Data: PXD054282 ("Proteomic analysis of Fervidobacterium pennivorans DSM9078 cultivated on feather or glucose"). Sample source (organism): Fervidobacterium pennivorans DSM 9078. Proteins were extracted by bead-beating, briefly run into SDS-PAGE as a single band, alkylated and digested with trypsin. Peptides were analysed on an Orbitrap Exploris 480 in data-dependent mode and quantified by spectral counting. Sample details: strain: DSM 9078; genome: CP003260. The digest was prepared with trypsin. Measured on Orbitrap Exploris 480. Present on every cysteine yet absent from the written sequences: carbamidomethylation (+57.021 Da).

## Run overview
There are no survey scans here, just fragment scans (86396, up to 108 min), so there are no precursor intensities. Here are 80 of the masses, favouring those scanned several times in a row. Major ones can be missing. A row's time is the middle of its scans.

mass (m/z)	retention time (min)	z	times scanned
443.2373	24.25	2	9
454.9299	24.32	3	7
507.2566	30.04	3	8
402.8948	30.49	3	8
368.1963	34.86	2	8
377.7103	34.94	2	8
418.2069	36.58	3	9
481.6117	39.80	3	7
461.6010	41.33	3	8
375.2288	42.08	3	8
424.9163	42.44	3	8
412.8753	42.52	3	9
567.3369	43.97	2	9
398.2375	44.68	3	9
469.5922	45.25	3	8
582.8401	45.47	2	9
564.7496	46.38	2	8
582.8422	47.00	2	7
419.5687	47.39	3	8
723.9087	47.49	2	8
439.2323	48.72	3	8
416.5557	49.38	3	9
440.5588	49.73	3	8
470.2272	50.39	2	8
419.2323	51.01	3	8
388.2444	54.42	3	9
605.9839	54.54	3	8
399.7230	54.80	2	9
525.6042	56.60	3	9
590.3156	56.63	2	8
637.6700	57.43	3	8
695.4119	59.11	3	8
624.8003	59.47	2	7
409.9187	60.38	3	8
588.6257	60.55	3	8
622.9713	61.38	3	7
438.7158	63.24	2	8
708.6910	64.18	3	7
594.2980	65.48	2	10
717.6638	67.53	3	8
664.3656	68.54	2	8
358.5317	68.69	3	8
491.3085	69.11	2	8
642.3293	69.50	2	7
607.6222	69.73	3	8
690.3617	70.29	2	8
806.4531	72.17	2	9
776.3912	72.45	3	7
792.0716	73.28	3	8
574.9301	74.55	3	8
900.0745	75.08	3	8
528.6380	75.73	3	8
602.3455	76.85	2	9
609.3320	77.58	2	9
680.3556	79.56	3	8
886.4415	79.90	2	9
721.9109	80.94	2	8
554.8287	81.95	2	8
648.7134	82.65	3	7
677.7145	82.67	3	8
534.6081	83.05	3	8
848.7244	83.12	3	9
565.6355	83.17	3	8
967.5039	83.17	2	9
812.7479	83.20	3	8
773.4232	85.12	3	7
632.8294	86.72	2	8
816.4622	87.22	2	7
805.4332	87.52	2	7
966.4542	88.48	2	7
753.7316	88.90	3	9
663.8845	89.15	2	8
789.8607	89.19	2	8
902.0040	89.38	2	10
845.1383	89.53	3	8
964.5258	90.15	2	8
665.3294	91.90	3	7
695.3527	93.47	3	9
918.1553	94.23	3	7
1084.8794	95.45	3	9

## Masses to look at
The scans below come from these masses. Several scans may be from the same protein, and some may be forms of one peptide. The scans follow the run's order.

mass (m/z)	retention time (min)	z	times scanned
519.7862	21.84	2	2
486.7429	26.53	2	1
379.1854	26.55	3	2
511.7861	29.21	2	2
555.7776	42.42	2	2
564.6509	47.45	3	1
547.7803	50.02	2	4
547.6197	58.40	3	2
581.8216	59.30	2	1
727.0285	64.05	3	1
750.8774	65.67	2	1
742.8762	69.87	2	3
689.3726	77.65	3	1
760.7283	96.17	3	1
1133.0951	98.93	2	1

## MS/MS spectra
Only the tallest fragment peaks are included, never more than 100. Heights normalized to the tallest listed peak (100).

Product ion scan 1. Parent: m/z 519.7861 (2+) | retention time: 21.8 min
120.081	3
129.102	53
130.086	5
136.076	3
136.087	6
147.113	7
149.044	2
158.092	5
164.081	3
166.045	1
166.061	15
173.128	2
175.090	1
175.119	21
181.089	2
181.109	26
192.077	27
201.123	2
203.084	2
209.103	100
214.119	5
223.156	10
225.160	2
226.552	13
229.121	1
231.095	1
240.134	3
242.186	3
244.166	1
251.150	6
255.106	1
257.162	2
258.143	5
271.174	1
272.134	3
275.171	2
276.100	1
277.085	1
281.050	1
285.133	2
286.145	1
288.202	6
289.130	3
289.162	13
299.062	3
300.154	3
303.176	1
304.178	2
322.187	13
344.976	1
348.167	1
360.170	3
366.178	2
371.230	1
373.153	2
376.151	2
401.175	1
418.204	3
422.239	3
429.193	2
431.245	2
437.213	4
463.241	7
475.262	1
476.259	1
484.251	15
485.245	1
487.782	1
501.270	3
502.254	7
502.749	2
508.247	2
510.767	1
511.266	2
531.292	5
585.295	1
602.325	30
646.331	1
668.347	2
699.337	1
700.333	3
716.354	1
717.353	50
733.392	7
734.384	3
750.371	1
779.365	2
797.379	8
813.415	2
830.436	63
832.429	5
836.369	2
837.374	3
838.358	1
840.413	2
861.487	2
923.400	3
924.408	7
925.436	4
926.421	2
Top hit: LKEM[Oxidation]VFQK
Match probability: 90%
Next best: nothing close
Source protein: Glycine--tRNA ligase beta subunit (glyS, H9UCQ5)
Peaks accounted for:
- 147.11: y1
- 275.17: y2
- 422.24: y3
- 668.35: y5
- 797.38: y6
- 463.24: y7²⁺
- 242.19: b2
- 371.23: b3
- 129.10: y1-H2O
- 130.09: y1-NH3
- 257.16: y2-H2O
- 258.14: y2-NH3
- 733.39: y6-CH4SO
- 779.37: y6-H2O
- 861.49: y7-CH4SO
- 431.25: y7-CH4SO²⁺
- 225.16: b2-NH3
- 511.27: p-NH3²⁺
- 120.08: imm F
Probably mixed in: AHIDALENR (2+, m/z 519.77): y1 175.12, b2 209.10, y2 289.16, b3 322.19, y3 418.20, b4 437.21, b5 508.25, y5 602.33, y6 717.35, y7 830.44

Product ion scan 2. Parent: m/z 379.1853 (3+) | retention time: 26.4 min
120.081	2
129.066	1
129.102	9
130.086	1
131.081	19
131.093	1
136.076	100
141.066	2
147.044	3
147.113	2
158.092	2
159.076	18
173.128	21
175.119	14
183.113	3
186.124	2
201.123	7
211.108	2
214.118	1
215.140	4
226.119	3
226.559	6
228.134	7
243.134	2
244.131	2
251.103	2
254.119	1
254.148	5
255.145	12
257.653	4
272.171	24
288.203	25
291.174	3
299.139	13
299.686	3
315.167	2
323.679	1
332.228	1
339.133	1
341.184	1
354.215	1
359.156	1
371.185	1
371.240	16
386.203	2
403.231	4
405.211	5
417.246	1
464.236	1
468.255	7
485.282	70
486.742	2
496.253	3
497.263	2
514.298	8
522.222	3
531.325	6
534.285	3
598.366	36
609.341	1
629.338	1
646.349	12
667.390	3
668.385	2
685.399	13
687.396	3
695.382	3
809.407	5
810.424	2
Top hit: YYYDKDIR
Match probability: 99%
Next best: nothing close
Source protein: Glycine--tRNA ligase beta subunit (glyS, H9UCQ5)
Peaks accounted for:
- 175.12: y1
- 288.20: y2
- 403.23: y3
- 531.33: y4
- 646.35: y5
- 323.68: y5²⁺
- 809.41: y6
- 405.21: y6²⁺
- 486.74: y7²⁺
- 158.09: y1-NH3
- 386.20: y3-NH3
- 514.30: y4-NH3
- 257.65: y4-NH3²⁺
- 315.17: y5-NH3²⁺
- 299.14: a2
- 359.16: int(DKD)
- 522.22: int(YDKD)
- 136.08: imm Y
Probably mixed in: ASLNVPR (2+, m/z 378.72): b2 159.08, y2 272.17, y3 371.24, y4 485.28, y5 598.37, y6 685.40

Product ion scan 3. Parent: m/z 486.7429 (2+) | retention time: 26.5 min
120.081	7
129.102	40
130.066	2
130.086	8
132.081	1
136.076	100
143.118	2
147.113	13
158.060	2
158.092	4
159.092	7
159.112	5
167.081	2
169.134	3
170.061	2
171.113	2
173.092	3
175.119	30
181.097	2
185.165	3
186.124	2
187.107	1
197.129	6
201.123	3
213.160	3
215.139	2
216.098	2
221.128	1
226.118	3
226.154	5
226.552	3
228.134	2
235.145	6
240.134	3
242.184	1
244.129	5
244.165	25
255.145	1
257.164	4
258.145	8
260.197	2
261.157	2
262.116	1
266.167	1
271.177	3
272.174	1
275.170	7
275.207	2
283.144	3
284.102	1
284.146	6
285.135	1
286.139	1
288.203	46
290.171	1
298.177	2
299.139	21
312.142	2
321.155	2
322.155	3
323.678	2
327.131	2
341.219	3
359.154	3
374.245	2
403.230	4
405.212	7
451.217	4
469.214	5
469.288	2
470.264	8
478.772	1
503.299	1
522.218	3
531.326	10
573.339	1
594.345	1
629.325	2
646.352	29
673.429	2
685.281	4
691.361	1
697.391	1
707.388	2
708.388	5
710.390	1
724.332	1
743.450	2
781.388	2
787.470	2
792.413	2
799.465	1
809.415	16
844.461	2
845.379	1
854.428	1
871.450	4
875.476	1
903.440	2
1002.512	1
Relative to scan 2, this peptide measures about 163.06 Da lighter. The peaks in common include scan 2's y1, y2, y3, y4, y5, y5²⁺, y6 and y6²⁺.
Top hit: YYDKDIR
Match probability: 99%
Next best: nothing close
Source protein: Glycine--tRNA ligase beta subunit (glyS, H9UCQ5)
Peaks accounted for:
- 175.12: y1
- 288.20: y2
- 403.23: y3
- 531.33: y4
- 266.17: y4²⁺
- 646.35: y5
- 323.68: y5²⁺
- 809.42: y6
- 405.21: y6²⁺
- 327.13: b2
- 685.28: b5
- 158.09: y1-NH3
- 271.18: y2-NH3
- 257.16: y4-H2O²⁺
- 629.33: y5-NH3
- 299.14: a2
- 244.13: int(DK)
- 359.15: int(DKD)
- 522.22: int(YDKD)
- 136.08: imm Y

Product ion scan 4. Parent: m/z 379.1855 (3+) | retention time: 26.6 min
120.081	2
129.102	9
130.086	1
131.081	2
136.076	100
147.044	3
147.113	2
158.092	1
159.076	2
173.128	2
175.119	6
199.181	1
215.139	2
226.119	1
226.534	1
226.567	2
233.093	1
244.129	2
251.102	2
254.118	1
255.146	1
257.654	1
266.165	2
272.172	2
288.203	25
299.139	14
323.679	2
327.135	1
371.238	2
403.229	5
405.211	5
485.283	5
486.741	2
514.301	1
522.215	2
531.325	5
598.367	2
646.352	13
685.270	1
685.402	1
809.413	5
Same precursor as scan 2 and at about the same time. Shared peaks include scan 2's y2, y3, y4, y5, y5²⁺, y6, y6²⁺ and y7²⁺.
Top hit: YYYDKDIR
Match probability: 99%
Next best: nothing close
Source protein: Glycine--tRNA ligase beta subunit (glyS, H9UCQ5)
Peaks accounted for:
- 175.12: y1
- 288.20: y2
- 403.23: y3
- 531.33: y4
- 266.17: y4²⁺
- 646.35: y5
- 323.68: y5²⁺
- 809.41: y6
- 405.21: y6²⁺
- 486.74: y7²⁺
- 327.14: b2
- 158.09: y1-NH3
- 514.30: y4-NH3
- 257.65: y4-NH3²⁺
- 299.14: a2
- 244.13: int(DK)
- 522.22: int(YDKD)
- 136.08: imm Y
Probably mixed in: ASLNVPR (2+, m/z 378.72): b2 159.08, y2 272.17, y3 371.24, y4 485.28, y5 598.37, y6 685.40

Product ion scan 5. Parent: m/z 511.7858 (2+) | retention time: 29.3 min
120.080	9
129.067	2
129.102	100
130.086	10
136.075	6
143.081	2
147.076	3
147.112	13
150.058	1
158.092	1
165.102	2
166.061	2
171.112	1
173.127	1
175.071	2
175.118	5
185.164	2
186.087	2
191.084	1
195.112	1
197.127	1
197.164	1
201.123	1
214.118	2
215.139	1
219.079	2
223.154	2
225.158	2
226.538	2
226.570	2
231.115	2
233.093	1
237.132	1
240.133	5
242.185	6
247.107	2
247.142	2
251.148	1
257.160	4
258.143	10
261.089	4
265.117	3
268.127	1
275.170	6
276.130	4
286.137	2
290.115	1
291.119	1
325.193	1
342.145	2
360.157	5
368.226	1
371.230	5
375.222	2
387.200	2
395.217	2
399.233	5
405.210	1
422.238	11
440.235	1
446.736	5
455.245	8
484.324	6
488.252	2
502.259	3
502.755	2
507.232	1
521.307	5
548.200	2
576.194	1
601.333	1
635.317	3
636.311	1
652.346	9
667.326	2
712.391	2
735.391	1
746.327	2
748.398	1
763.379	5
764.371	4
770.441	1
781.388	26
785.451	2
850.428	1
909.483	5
Against scan 1, the neutral mass is about 16.00 Da lighter. Recurring here: that scan's b2, b3, y1, y2 and y3. Moved by the same mass, divided by the ion's charge: that scan's y5 to 652.35, y6 to 781.39, y7²⁺ to 455.25.
Top hit: LKEMVFQK
Match probability: 90%
Next best: nothing close
Source protein: Glycine--tRNA ligase beta subunit (glyS, H9UCQ5)
Peaks accounted for:
- 147.11: y1
- 275.17: y2
- 422.24: y3
- 521.31: y4
- 652.35: y5
- 781.39: y6
- 909.48: y7
- 455.25: y7²⁺
- 242.19: b2
- 371.23: b3
- 601.33: b5
- 748.40: b6
- 129.10: y1-H2O
- 130.09: y1-NH3
- 257.16: y2-H2O
- 258.14: y2-NH3
- 405.21: y3-NH3
- 635.32: y5-NH3
- 763.38: y6-H2O
- 446.74: y7-NH3²⁺
- 225.16: b2-NH3
- 342.15: int(EMV-H2O)
- 360.16: int(EMV)
- 488.25: int(KEMV)
- 120.08: imm F

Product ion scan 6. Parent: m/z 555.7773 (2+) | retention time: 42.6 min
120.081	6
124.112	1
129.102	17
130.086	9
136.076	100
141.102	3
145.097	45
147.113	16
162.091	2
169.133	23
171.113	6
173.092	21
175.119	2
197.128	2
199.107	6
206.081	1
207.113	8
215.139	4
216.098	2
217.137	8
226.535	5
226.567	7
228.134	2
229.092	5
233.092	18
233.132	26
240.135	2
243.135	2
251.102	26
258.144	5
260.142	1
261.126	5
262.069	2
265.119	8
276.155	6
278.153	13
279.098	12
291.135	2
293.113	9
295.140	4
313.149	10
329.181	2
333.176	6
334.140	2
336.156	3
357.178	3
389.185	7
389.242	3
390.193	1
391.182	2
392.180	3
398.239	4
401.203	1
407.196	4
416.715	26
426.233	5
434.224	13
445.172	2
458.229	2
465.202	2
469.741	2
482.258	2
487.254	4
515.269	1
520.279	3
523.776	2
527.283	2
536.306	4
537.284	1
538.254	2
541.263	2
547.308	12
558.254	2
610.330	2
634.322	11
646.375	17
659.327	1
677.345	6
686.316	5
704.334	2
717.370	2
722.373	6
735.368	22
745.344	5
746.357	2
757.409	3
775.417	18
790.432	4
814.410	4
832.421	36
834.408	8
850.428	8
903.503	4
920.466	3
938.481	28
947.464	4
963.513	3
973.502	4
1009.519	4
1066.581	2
Top hit: M[Oxidation]IQGEFLEK
Match probability: 99%
Next best: nothing close
Source protein: Glycine--tRNA ligase beta subunit (glyS, H9UCQ5)
Peaks accounted for:
- 147.11: y1
- 276.16: y2
- 389.24: y3
- 536.31: y4
- 333.18: y5²⁺
- 722.37: y6
- 850.43: y7
- 963.51: y8
- 482.26: y8²⁺
- 261.13: b2
- 389.19: b3
- 129.10: y1-H2O
- 130.09: y1-NH3
- 258.14: y2-H2O
- 260.14: y4-NH3²⁺
- 832.42: y7-H2O
- 416.72: y7-H2O²⁺
- 197.13: b2-CH4SO
- 233.13: a2
- 523.78: p-CH4SO²⁺
- 334.14: int(GEF)
- 120.08: imm F
Probably mixed in: TAYEVLTGEK (2+, m/z 555.79): b2 173.09, b3 336.16, y4 434.22, y5 547.31, y6 646.38, b6 677.35, y7 775.42, y8 938.48, y9 1009.52

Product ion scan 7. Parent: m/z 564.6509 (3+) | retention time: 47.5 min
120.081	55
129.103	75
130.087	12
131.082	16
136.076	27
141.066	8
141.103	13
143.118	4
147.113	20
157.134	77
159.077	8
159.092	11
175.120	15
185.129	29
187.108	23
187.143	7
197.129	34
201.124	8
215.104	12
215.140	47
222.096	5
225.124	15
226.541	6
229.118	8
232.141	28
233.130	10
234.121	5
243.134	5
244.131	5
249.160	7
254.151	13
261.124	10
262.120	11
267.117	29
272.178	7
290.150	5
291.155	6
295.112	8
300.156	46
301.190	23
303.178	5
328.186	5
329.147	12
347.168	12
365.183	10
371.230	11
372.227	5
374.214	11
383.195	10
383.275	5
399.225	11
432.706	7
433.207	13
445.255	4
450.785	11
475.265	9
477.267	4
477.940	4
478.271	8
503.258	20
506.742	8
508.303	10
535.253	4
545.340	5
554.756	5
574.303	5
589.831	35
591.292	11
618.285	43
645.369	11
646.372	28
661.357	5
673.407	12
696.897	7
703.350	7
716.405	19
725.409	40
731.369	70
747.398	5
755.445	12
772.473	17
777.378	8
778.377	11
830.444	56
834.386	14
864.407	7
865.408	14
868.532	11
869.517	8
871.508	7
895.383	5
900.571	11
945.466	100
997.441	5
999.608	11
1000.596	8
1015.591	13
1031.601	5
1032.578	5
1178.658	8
Top hit: ELGTLYDKVQRIEK
Match probability: 99%
Next best: nothing close
Source protein: Glycine--tRNA ligase beta subunit (glyS, H9UCQ5)
Peaks accounted for:
- 147.11: y1
- 545.34: y4
- 673.41: y5
- 772.47: y6
- 900.57: y7
- 450.79: y7²⁺
- 1015.59: y8
- 508.30: y8²⁺
- 1178.66: y9
- 589.83: y9²⁺
- 646.37: y10²⁺
- 696.90: y11²⁺
- 725.41: y12²⁺
- 243.13: b2
- 300.16: b3
- 574.30: b10²⁺
- 129.10: y1-H2O
- 130.09: y1-NH3
- 371.23: y3-H2O
- 755.45: y6-NH3
- 716.41: y12-H2O²⁺
- 225.12: b2-H2O
- 383.20: b4-H2O
- 215.14: a2
- 136.08: imm Y
Probably mixed in: AIDVIDEAGAR (2+, m/z 565.30): y1 175.12, b2 185.13, y3 303.18, y4 374.21, b4 399.23, y5 503.26, y6 618.29, y7 731.37, y8 830.44, y9 945.47

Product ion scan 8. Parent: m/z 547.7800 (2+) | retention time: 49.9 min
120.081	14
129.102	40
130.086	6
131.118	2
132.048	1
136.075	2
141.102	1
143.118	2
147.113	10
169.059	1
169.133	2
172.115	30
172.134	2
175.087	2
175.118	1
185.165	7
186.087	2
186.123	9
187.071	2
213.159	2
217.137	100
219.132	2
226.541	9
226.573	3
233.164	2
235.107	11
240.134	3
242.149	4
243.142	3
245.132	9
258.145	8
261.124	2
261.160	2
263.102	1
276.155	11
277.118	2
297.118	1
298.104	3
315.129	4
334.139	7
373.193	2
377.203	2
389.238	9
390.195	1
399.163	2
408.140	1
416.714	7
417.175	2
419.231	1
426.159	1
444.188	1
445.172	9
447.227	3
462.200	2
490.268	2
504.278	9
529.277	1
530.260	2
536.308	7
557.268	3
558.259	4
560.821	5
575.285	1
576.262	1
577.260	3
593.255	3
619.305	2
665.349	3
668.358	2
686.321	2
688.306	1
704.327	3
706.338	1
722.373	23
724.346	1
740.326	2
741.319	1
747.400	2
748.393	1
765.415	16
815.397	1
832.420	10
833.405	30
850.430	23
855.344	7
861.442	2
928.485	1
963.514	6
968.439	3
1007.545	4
Against scan 6, the neutral mass is about 15.99 Da lighter. Recurring here: that scan's y1, y2, y3, y4, y6, y7 and y8. Moved by the same mass: scan 6's b2 to 245.13, b3 to 373.19.
Top hit: MIQGEFLEK
Match probability: 99%
Next best: nothing close
Source protein: Glycine--tRNA ligase beta subunit (glyS, H9UCQ5)
Peaks accounted for:
- 147.11: y1
- 276.16: y2
- 389.24: y3
- 536.31: y4
- 665.35: y5
- 722.37: y6
- 850.43: y7
- 963.51: y8
- 245.13: b2
- 373.19: b3
- 129.10: y1-H2O
- 130.09: y1-NH3
- 258.15: y2-H2O
- 832.42: y7-H2O
- 833.41: y7-NH3
- 416.71: y7-H2O²⁺
- 688.31: b6-H2O
- 217.14: a2
- 169.06: int(GE-H2O)
- 186.09: int(QG)
- 187.07: int(GE)
- 233.16: int(FL-CO)
- 242.15: int(IQ)
- 261.16: int(FL)
- 277.12: int(EF)
- 297.12: int(QGE-H2O)
- 315.13: int(QGE)
- 334.14: int(GEF)
- 462.20: int(QGEF)
- 120.08: imm F

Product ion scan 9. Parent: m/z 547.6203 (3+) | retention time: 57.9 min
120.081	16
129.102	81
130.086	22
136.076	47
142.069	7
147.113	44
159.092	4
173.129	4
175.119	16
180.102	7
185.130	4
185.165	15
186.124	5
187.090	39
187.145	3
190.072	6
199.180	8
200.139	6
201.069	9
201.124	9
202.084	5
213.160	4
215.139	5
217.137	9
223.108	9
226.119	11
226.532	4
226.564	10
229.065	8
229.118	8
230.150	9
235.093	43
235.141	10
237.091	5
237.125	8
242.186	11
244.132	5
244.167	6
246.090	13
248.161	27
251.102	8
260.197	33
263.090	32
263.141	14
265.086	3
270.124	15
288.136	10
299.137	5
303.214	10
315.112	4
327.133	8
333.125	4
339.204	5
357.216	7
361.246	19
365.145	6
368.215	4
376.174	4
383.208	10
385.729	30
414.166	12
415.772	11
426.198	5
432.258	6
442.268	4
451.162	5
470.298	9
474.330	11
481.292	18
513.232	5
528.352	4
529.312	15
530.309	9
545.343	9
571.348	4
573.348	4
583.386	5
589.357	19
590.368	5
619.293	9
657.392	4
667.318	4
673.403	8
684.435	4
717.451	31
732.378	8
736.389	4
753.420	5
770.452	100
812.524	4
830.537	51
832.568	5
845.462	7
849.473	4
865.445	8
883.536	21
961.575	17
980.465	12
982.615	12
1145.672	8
Top hit: MNSYYVIPQIEKR
Match probability: 99%
Next best: nothing close
Source protein: Glycine--tRNA ligase beta subunit (glyS, H9UCQ5)
Peaks accounted for:
- 175.12: y1
- 303.21: y2
- 432.26: y3
- 545.34: y4
- 673.40: y5
- 770.45: y6
- 385.73: y6²⁺
- 883.54: y7
- 442.27: y7²⁺
- 982.62: y8
- 1145.67: y9
- 573.35: y9²⁺
- 246.09: b2
- 333.13: b3
- 753.42: y6-NH3
- 229.07: b2-NH3
- 315.11: b3-H2O
- 339.20: int(IPQ)
- 365.15: int(NSY)
- 414.17: int(SYY)
- 513.23: int(SYYV)
- 136.08: imm Y

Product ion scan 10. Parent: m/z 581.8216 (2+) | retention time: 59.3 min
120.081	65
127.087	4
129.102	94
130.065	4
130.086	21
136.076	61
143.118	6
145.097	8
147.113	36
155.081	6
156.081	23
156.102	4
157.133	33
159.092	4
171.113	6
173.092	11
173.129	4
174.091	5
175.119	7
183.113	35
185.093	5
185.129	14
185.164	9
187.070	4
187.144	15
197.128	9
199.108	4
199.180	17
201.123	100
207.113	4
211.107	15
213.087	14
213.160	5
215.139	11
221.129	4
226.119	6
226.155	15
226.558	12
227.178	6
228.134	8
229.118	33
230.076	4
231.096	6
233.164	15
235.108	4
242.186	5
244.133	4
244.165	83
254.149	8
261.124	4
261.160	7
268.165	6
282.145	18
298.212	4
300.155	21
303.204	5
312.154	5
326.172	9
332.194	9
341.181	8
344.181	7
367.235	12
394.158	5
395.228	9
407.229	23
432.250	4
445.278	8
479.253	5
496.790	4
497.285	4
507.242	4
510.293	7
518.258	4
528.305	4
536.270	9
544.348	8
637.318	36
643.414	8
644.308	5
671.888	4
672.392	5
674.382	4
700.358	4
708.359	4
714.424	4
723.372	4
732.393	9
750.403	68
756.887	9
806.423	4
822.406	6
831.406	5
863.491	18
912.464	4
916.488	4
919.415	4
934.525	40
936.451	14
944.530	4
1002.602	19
Top hit: EVAILTEYPK
Match probability: 99%
Next best: nothing close
Source protein: Glycine--tRNA ligase beta subunit (glyS, H9UCQ5)
Peaks accounted for:
- 147.11: y1
- 244.17: y2
- 407.23: y3
- 536.27: y4
- 637.32: y5
- 750.40: y6
- 863.49: y7
- 432.25: y7²⁺
- 934.53: y8
- 229.12: b2
- 300.16: b3
- 129.10: y1-H2O
- 130.09: y1-NH3
- 226.16: y2-H2O
- 518.26: y4-H2O
- 732.39: y6-H2O
- 211.11: b2-H2O
- 282.15: b3-H2O
- 395.23: b4-H2O
- 201.12: a2
- 143.12: int(VA-CO)
- 157.13: int(AI-CO)
- 171.11: int(VA)
- 185.13: int(AI)
- 187.14: int(LT-CO)
- 197.13: int(LT-H2O)
- 213.09: int(TE-H2O)
- 215.14: int(LT)
- 231.10: int(TE)
- 261.12: int(YP)
- 298.21: int(AIL)
- 326.17: int(LTE-H2O)
- 344.18: int(LTE)
- 394.16: int(TEY)
- 507.24: int(LTEY)
- 136.08: imm Y

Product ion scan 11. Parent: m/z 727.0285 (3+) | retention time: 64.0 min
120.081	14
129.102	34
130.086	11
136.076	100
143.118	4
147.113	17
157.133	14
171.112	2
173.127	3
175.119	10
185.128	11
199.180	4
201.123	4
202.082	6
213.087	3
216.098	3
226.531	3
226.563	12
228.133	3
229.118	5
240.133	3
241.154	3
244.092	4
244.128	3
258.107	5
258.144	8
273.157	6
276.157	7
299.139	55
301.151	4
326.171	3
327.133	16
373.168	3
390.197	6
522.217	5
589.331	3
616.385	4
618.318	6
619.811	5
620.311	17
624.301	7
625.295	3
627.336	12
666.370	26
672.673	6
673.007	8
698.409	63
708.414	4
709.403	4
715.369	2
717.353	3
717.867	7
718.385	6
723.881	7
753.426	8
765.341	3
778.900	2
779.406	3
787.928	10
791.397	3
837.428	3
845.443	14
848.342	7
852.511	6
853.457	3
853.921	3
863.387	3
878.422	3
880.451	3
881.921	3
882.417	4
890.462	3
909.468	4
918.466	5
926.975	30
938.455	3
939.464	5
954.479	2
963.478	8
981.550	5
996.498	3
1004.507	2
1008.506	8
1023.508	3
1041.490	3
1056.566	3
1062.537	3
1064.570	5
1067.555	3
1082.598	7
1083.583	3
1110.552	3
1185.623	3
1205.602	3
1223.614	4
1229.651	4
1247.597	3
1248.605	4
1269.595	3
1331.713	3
Relative to scan 4, this peptide measures about 1043.53 Da heavier. Recurring here: scan 4's b2. Moved by the same mass, divided by the ion's charge: scan 4's y4²⁺ to 787.93 (y13²⁺ here), y5²⁺ to 845.44 (y14²⁺ here), y6²⁺ to 926.98 (y15²⁺ here), y7²⁺ to 1008.51 (y16²⁺ here).
Top hit: YYYDKDIRVPLESFNEK
Match probability: 99%
Next best: nothing close
Source protein: Glycine--tRNA ligase beta subunit (glyS, H9UCQ5)
Peaks accounted for:
- 147.11: y1
- 276.16: y2
- 390.20: y3
- 624.30: y5
- 963.48: y8
- 1062.54: y9
- 666.37: y11²⁺
- 723.88: y12²⁺
- 787.93: y13²⁺
- 845.44: y14²⁺
- 926.98: y15²⁺
- 618.32: y15³⁺
- 1008.51: y16²⁺
- 672.67: y16³⁺
- 327.13: b2
- 848.34: b6
- 129.10: y1-H2O
- 130.09: y1-NH3
- 258.14: y2-H2O
- 373.17: y3-NH3
- 715.37: y12-NH3²⁺
- 918.47: y15-NH3²⁺
- 299.14: a2
- 201.12: int(DI-CO)
- 216.10: int(NE-CO)
- 229.12: int(DI)
- 244.09: int(NE)
- 244.13: int(DK)
- 522.22: int(YDKD)
- 120.08: imm F
- 136.08: imm Y
- 673.01: y16³⁺ M+1

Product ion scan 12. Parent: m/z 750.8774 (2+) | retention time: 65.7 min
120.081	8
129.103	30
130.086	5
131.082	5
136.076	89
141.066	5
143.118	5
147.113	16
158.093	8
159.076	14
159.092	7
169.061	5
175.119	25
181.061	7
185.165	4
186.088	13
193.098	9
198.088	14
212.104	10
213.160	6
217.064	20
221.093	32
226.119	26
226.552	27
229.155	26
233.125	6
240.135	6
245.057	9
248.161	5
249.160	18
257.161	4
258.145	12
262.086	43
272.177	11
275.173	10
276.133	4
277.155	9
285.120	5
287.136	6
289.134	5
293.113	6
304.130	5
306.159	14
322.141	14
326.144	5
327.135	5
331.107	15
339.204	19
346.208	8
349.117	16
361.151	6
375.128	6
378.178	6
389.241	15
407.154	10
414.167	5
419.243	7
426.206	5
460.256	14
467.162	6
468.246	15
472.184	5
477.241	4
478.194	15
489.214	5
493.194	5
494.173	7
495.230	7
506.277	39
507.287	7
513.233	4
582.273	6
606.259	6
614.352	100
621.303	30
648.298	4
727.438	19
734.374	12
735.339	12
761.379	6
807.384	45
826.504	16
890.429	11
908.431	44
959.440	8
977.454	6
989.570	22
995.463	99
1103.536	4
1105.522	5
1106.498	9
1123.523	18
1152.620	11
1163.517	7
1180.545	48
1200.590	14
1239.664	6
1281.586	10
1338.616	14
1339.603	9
Top hit: M[Oxidation]NSYYVIPQIEK
Match probability: 90%
Next best: nothing close
Source protein: Glycine--tRNA ligase beta subunit (glyS, H9UCQ5)
Peaks accounted for:
- 147.11: y1
- 389.24: y3
- 614.35: y5
- 727.44: y6
- 826.50: y7
- 989.57: y8
- 1239.66: y10
- 262.09: b2
- 349.12: b3
- 129.10: y1-H2O
- 130.09: y1-NH3
- 258.15: y2-H2O
- 198.09: b2-CH4SO
- 245.06: b2-NH3
- 285.12: b3-CH4SO
- 331.11: b3-H2O
- 494.17: b4-H2O
- 339.20: int(IPQ)
- 414.17: int(SYY)
- 426.21: int(YYV)
- 468.25: int(PQIE)
- 513.23: int(SYYV)
- 136.08: imm Y
Probably mixed in: YGTGQSTWDSIMR (2+, m/z 751.34): y1 175.12, b2 221.09, y2 306.16, b3 322.14, y3 419.24, y4 506.28, y5 621.30, y6 807.38, y7 908.43, y8 995.46, y9 1123.52, y10 1180.55, y11 1281.59, y12 1338.62

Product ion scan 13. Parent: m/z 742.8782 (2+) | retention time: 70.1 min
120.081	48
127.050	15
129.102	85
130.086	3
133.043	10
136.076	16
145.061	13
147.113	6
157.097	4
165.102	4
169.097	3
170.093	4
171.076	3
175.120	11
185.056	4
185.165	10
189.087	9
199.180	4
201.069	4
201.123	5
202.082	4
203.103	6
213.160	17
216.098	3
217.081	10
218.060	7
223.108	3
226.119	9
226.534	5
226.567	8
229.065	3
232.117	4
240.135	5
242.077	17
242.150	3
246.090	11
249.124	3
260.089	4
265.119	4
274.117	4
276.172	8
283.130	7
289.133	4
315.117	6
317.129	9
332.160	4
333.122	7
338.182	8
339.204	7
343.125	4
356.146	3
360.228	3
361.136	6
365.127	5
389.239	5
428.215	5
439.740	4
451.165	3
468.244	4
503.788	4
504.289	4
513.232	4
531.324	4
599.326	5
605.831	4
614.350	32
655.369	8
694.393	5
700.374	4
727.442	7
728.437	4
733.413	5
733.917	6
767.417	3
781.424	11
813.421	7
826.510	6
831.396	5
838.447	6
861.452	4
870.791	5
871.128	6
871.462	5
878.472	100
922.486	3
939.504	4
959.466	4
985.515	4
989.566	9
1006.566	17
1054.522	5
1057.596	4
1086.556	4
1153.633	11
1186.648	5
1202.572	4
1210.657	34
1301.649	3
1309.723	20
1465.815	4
Compared with scan 12, this peptide measures about 16.00 Da lighter. Recurring here: scan 12's y1, y3, y5, y7 and y8. Moved by the same mass: scan 12's b2 to 246.09, b3 to 333.12.
Top hit: MNSYYVIPQIEK
Match probability: 90%
Next best: nothing close
Source protein: Glycine--tRNA ligase beta subunit (glyS, H9UCQ5)
Peaks accounted for:
- 147.11: y1
- 389.24: y3
- 614.35: y5
- 826.51: y7
- 989.57: y8
- 246.09: b2
- 333.12: b3
- 129.10: y1-H2O
- 130.09: y1-NH3
- 229.07: b2-NH3
- 136.08: imm Y

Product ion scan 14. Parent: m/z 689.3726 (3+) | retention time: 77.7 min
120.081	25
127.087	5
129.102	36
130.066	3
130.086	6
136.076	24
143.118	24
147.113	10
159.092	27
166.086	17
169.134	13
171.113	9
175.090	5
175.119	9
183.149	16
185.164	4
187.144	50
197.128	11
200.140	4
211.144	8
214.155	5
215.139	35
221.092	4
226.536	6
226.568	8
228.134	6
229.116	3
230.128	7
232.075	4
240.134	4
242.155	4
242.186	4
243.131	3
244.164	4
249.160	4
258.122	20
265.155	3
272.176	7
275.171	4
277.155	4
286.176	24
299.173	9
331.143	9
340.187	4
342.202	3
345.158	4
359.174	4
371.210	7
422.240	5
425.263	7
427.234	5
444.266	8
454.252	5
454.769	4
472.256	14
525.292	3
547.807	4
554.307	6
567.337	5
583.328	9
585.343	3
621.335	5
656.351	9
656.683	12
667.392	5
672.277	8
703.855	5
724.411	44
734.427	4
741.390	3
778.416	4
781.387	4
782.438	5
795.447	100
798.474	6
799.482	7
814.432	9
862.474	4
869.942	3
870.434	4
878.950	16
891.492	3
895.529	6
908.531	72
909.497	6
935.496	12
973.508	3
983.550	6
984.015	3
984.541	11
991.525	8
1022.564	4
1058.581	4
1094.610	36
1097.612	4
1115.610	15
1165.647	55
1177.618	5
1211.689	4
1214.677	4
Compared with scan 5, this peptide measures about 1043.54 Da heavier. Shared peaks include that scan's y1, y2, y3, y6 and y7.
Top hit: VPLESFNEKLKEMVFQK
Match probability: 90%
Next best: nothing close
Source protein: Glycine--tRNA ligase beta subunit (glyS, H9UCQ5)
Peaks accounted for:
- 147.11: y1
- 275.17: y2
- 422.24: y3
- 781.39: y6
- 909.50: y7
- 1022.56: y8
- 814.43: y13²⁺
- 878.95: y14²⁺
- 935.50: y15²⁺
- 984.02: y16²⁺
- 656.35: y16³⁺
- 197.13: b2
- 129.10: y1-H2O
- 130.09: y1-NH3
- 891.49: y7-H2O
- 869.94: y14-H2O²⁺
- 870.43: y14-NH3²⁺
- 169.13: a2
- 120.08: imm F
- 656.68: y16³⁺ M+1
Probably mixed in: AMSVEQIFNNVK (2+, m/z 690.35): y5 621.34, y7 862.47, y8 991.53, y10 1177.62

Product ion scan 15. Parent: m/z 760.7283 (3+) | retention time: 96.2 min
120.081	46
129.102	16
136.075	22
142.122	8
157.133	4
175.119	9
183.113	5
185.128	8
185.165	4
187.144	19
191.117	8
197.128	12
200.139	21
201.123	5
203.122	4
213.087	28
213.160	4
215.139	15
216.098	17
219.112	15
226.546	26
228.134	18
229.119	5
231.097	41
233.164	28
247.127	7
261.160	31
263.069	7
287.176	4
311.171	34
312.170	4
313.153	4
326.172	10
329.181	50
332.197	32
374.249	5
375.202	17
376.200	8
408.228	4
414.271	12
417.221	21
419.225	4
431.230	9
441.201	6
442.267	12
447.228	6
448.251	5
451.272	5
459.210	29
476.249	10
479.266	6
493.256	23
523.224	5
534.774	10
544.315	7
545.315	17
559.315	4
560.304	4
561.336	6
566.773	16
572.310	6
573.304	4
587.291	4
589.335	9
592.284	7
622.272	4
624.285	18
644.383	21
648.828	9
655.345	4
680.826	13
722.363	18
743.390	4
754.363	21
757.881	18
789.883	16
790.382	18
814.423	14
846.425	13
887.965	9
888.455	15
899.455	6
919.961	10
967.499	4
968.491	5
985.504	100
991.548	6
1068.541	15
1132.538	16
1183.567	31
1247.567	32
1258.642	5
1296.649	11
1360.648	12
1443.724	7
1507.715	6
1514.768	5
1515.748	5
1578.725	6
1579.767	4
Top hit: ITNLFLAFIDM[Oxidation]PEDVKGNAR
Match probability: 99%
Next best: nothing close
Source protein: Glycine--tRNA ligase beta subunit (glyS, H9UCQ5)
Peaks accounted for:
- 175.12: y1
- 417.22: y4
- 545.32: y5
- 644.38: y6
- 888.46: y8
- 985.50: y9
- 493.26: y9²⁺
- 1132.54: y10
- 566.77: y10²⁺
- 1247.57: y11
- 624.29: y11²⁺
- 1360.65: y12
- 680.83: y12²⁺
- 1507.72: y13
- 754.36: y13²⁺
- 789.88: y14²⁺
- 846.43: y15²⁺
- 919.96: y16²⁺
- 215.14: b2
- 329.18: b3
- 442.27: b4
- 589.34: b5
- 967.50: y9-H2O
- 1068.54: y10-CH4SO
- 534.77: y10-CH4SO²⁺
- 1183.57: y11-CH4SO
- 592.28: y11-CH4SO²⁺
- 1296.65: y12-CH4SO
- 648.83: y12-CH4SO²⁺
- 1443.72: y13-CH4SO
- 722.36: y13-CH4SO²⁺
- 1514.77: y14-CH4SO
- 757.88: y14-CH4SO²⁺
- 814.42: y15-CH4SO²⁺
- 197.13: b2-H2O
- 311.17: b3-H2O
- 572.31: b5-NH3
- 187.14: a2
- 414.27: a4
- 561.34: a5
- 157.13: int(LA-CO)
- 185.13: int(LA)
- 191.12: int(AF-CO)
- 200.14: int(NL-CO)
- 201.12: int(ID-CO)
- 216.10: int(TN)
- 219.11: int(AF)
- 228.13: int(NL)
- 229.12: int(ID)
- 233.16: int(LF-CO)
- 261.16: int(LF)
- 263.07: int(DM[Oxidation])
- 332.20: int(FLA)
- 375.20: int(NLF)
- 441.20: int(PEDV)
- 476.25: int(TNLF)
- 479.27: int(FLAF)
- 523.22: int(FIDM[Oxidation])
- 120.08: imm F
- 790.38: y14²⁺ M+1

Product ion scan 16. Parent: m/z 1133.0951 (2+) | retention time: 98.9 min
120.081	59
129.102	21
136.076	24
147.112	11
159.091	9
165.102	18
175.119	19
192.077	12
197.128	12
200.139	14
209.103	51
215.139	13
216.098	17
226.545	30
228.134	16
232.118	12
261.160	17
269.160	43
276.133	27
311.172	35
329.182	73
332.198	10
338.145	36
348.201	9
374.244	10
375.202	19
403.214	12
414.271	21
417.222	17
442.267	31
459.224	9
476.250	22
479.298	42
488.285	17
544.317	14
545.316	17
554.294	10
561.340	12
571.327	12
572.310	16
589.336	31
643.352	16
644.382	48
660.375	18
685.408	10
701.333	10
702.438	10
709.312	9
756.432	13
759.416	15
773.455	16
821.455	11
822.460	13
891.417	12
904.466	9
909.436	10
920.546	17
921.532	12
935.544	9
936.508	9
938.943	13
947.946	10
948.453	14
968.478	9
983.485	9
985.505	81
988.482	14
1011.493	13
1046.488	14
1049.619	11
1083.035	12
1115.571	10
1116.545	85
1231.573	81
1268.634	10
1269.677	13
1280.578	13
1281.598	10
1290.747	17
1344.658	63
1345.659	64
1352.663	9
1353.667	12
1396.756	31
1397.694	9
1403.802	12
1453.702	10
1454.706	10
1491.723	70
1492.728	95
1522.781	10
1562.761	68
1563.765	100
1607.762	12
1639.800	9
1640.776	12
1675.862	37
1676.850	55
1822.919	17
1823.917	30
Top hit: ITNLFLAFIDMPEDVKGNAR at M+1
Match probability: 99%
Next best: nothing close
Source protein: Glycine--tRNA ligase beta subunit (glyS, H9UCQ5)
Peaks accounted for:
- 175.12: y1
- 417.22: y4
- 545.32: y5
- 644.38: y6
- 759.42: y7
- 985.51: y9
- 1116.55: y10
- 1231.57: y11
- 1344.66: y12
- 1491.72: y13
- 1562.76: y14
- 1675.86: y15
- 1822.92: y16
- 215.14: b2
- 329.18: b3
- 442.27: b4
- 589.34: b5
- 773.46: b7
- 968.48: y9-NH3
- 197.13: b2-H2O
- 311.17: b3-H2O
- 571.33: b5-H2O
- 572.31: b5-NH3
- 756.43: b7-NH3
- 414.27: a4
- 561.34: a5
- 200.14: int(NL-CO)
- 216.10: int(TN)
- 228.13: int(NL)
- 261.16: int(LF)
- 332.20: int(FLA)
- 374.24: int(LFL)
- 375.20: int(NLF)
- 476.25: int(TNLF)
- 488.29: int(NLFL)
- 120.08: imm F
- 1345.66: y12 M+1
- 1492.73: y13 M+1
- 1563.77: y14 M+1
- 1823.92: y16 M+1

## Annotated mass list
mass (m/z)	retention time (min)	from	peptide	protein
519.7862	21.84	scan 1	LKEM[Oxidation]VFQK	glyS
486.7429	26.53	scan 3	YYDKDIR	glyS
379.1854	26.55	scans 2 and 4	YYYDKDIR	glyS
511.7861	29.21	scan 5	LKEMVFQK	glyS
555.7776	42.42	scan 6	M[Oxidation]IQGEFLEK	glyS
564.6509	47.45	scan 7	ELGTLYDKVQRIEK	glyS
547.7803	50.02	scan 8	MIQGEFLEK	glyS
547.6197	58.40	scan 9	MNSYYVIPQIEKR	glyS
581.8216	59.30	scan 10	EVAILTEYPK	glyS
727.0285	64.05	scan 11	YYYDKDIRVPLESFNEK	glyS
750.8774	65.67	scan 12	M[Oxidation]NSYYVIPQIEK	glyS
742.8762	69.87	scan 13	MNSYYVIPQIEK	glyS
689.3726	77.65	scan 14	VPLESFNEKLKEMVFQK	glyS
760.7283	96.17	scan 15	ITNLFLAFIDM[Oxidation]PEDVKGNAR	glyS
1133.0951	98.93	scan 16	ITNLFLAFIDMPEDVKGNAR at M+1	glyS

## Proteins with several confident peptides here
- Scans 1, 2, 3, 4, 5, 6, 7, 8, 9, 10, 11, 12, 13, 14, 15 and 16: 11 peptides of Glycine--tRNA ligase beta subunit (glyS, H9UCQ5). These scans cover residues 203-215, 242-260, 288-307 and 323-361 of its 670 residues.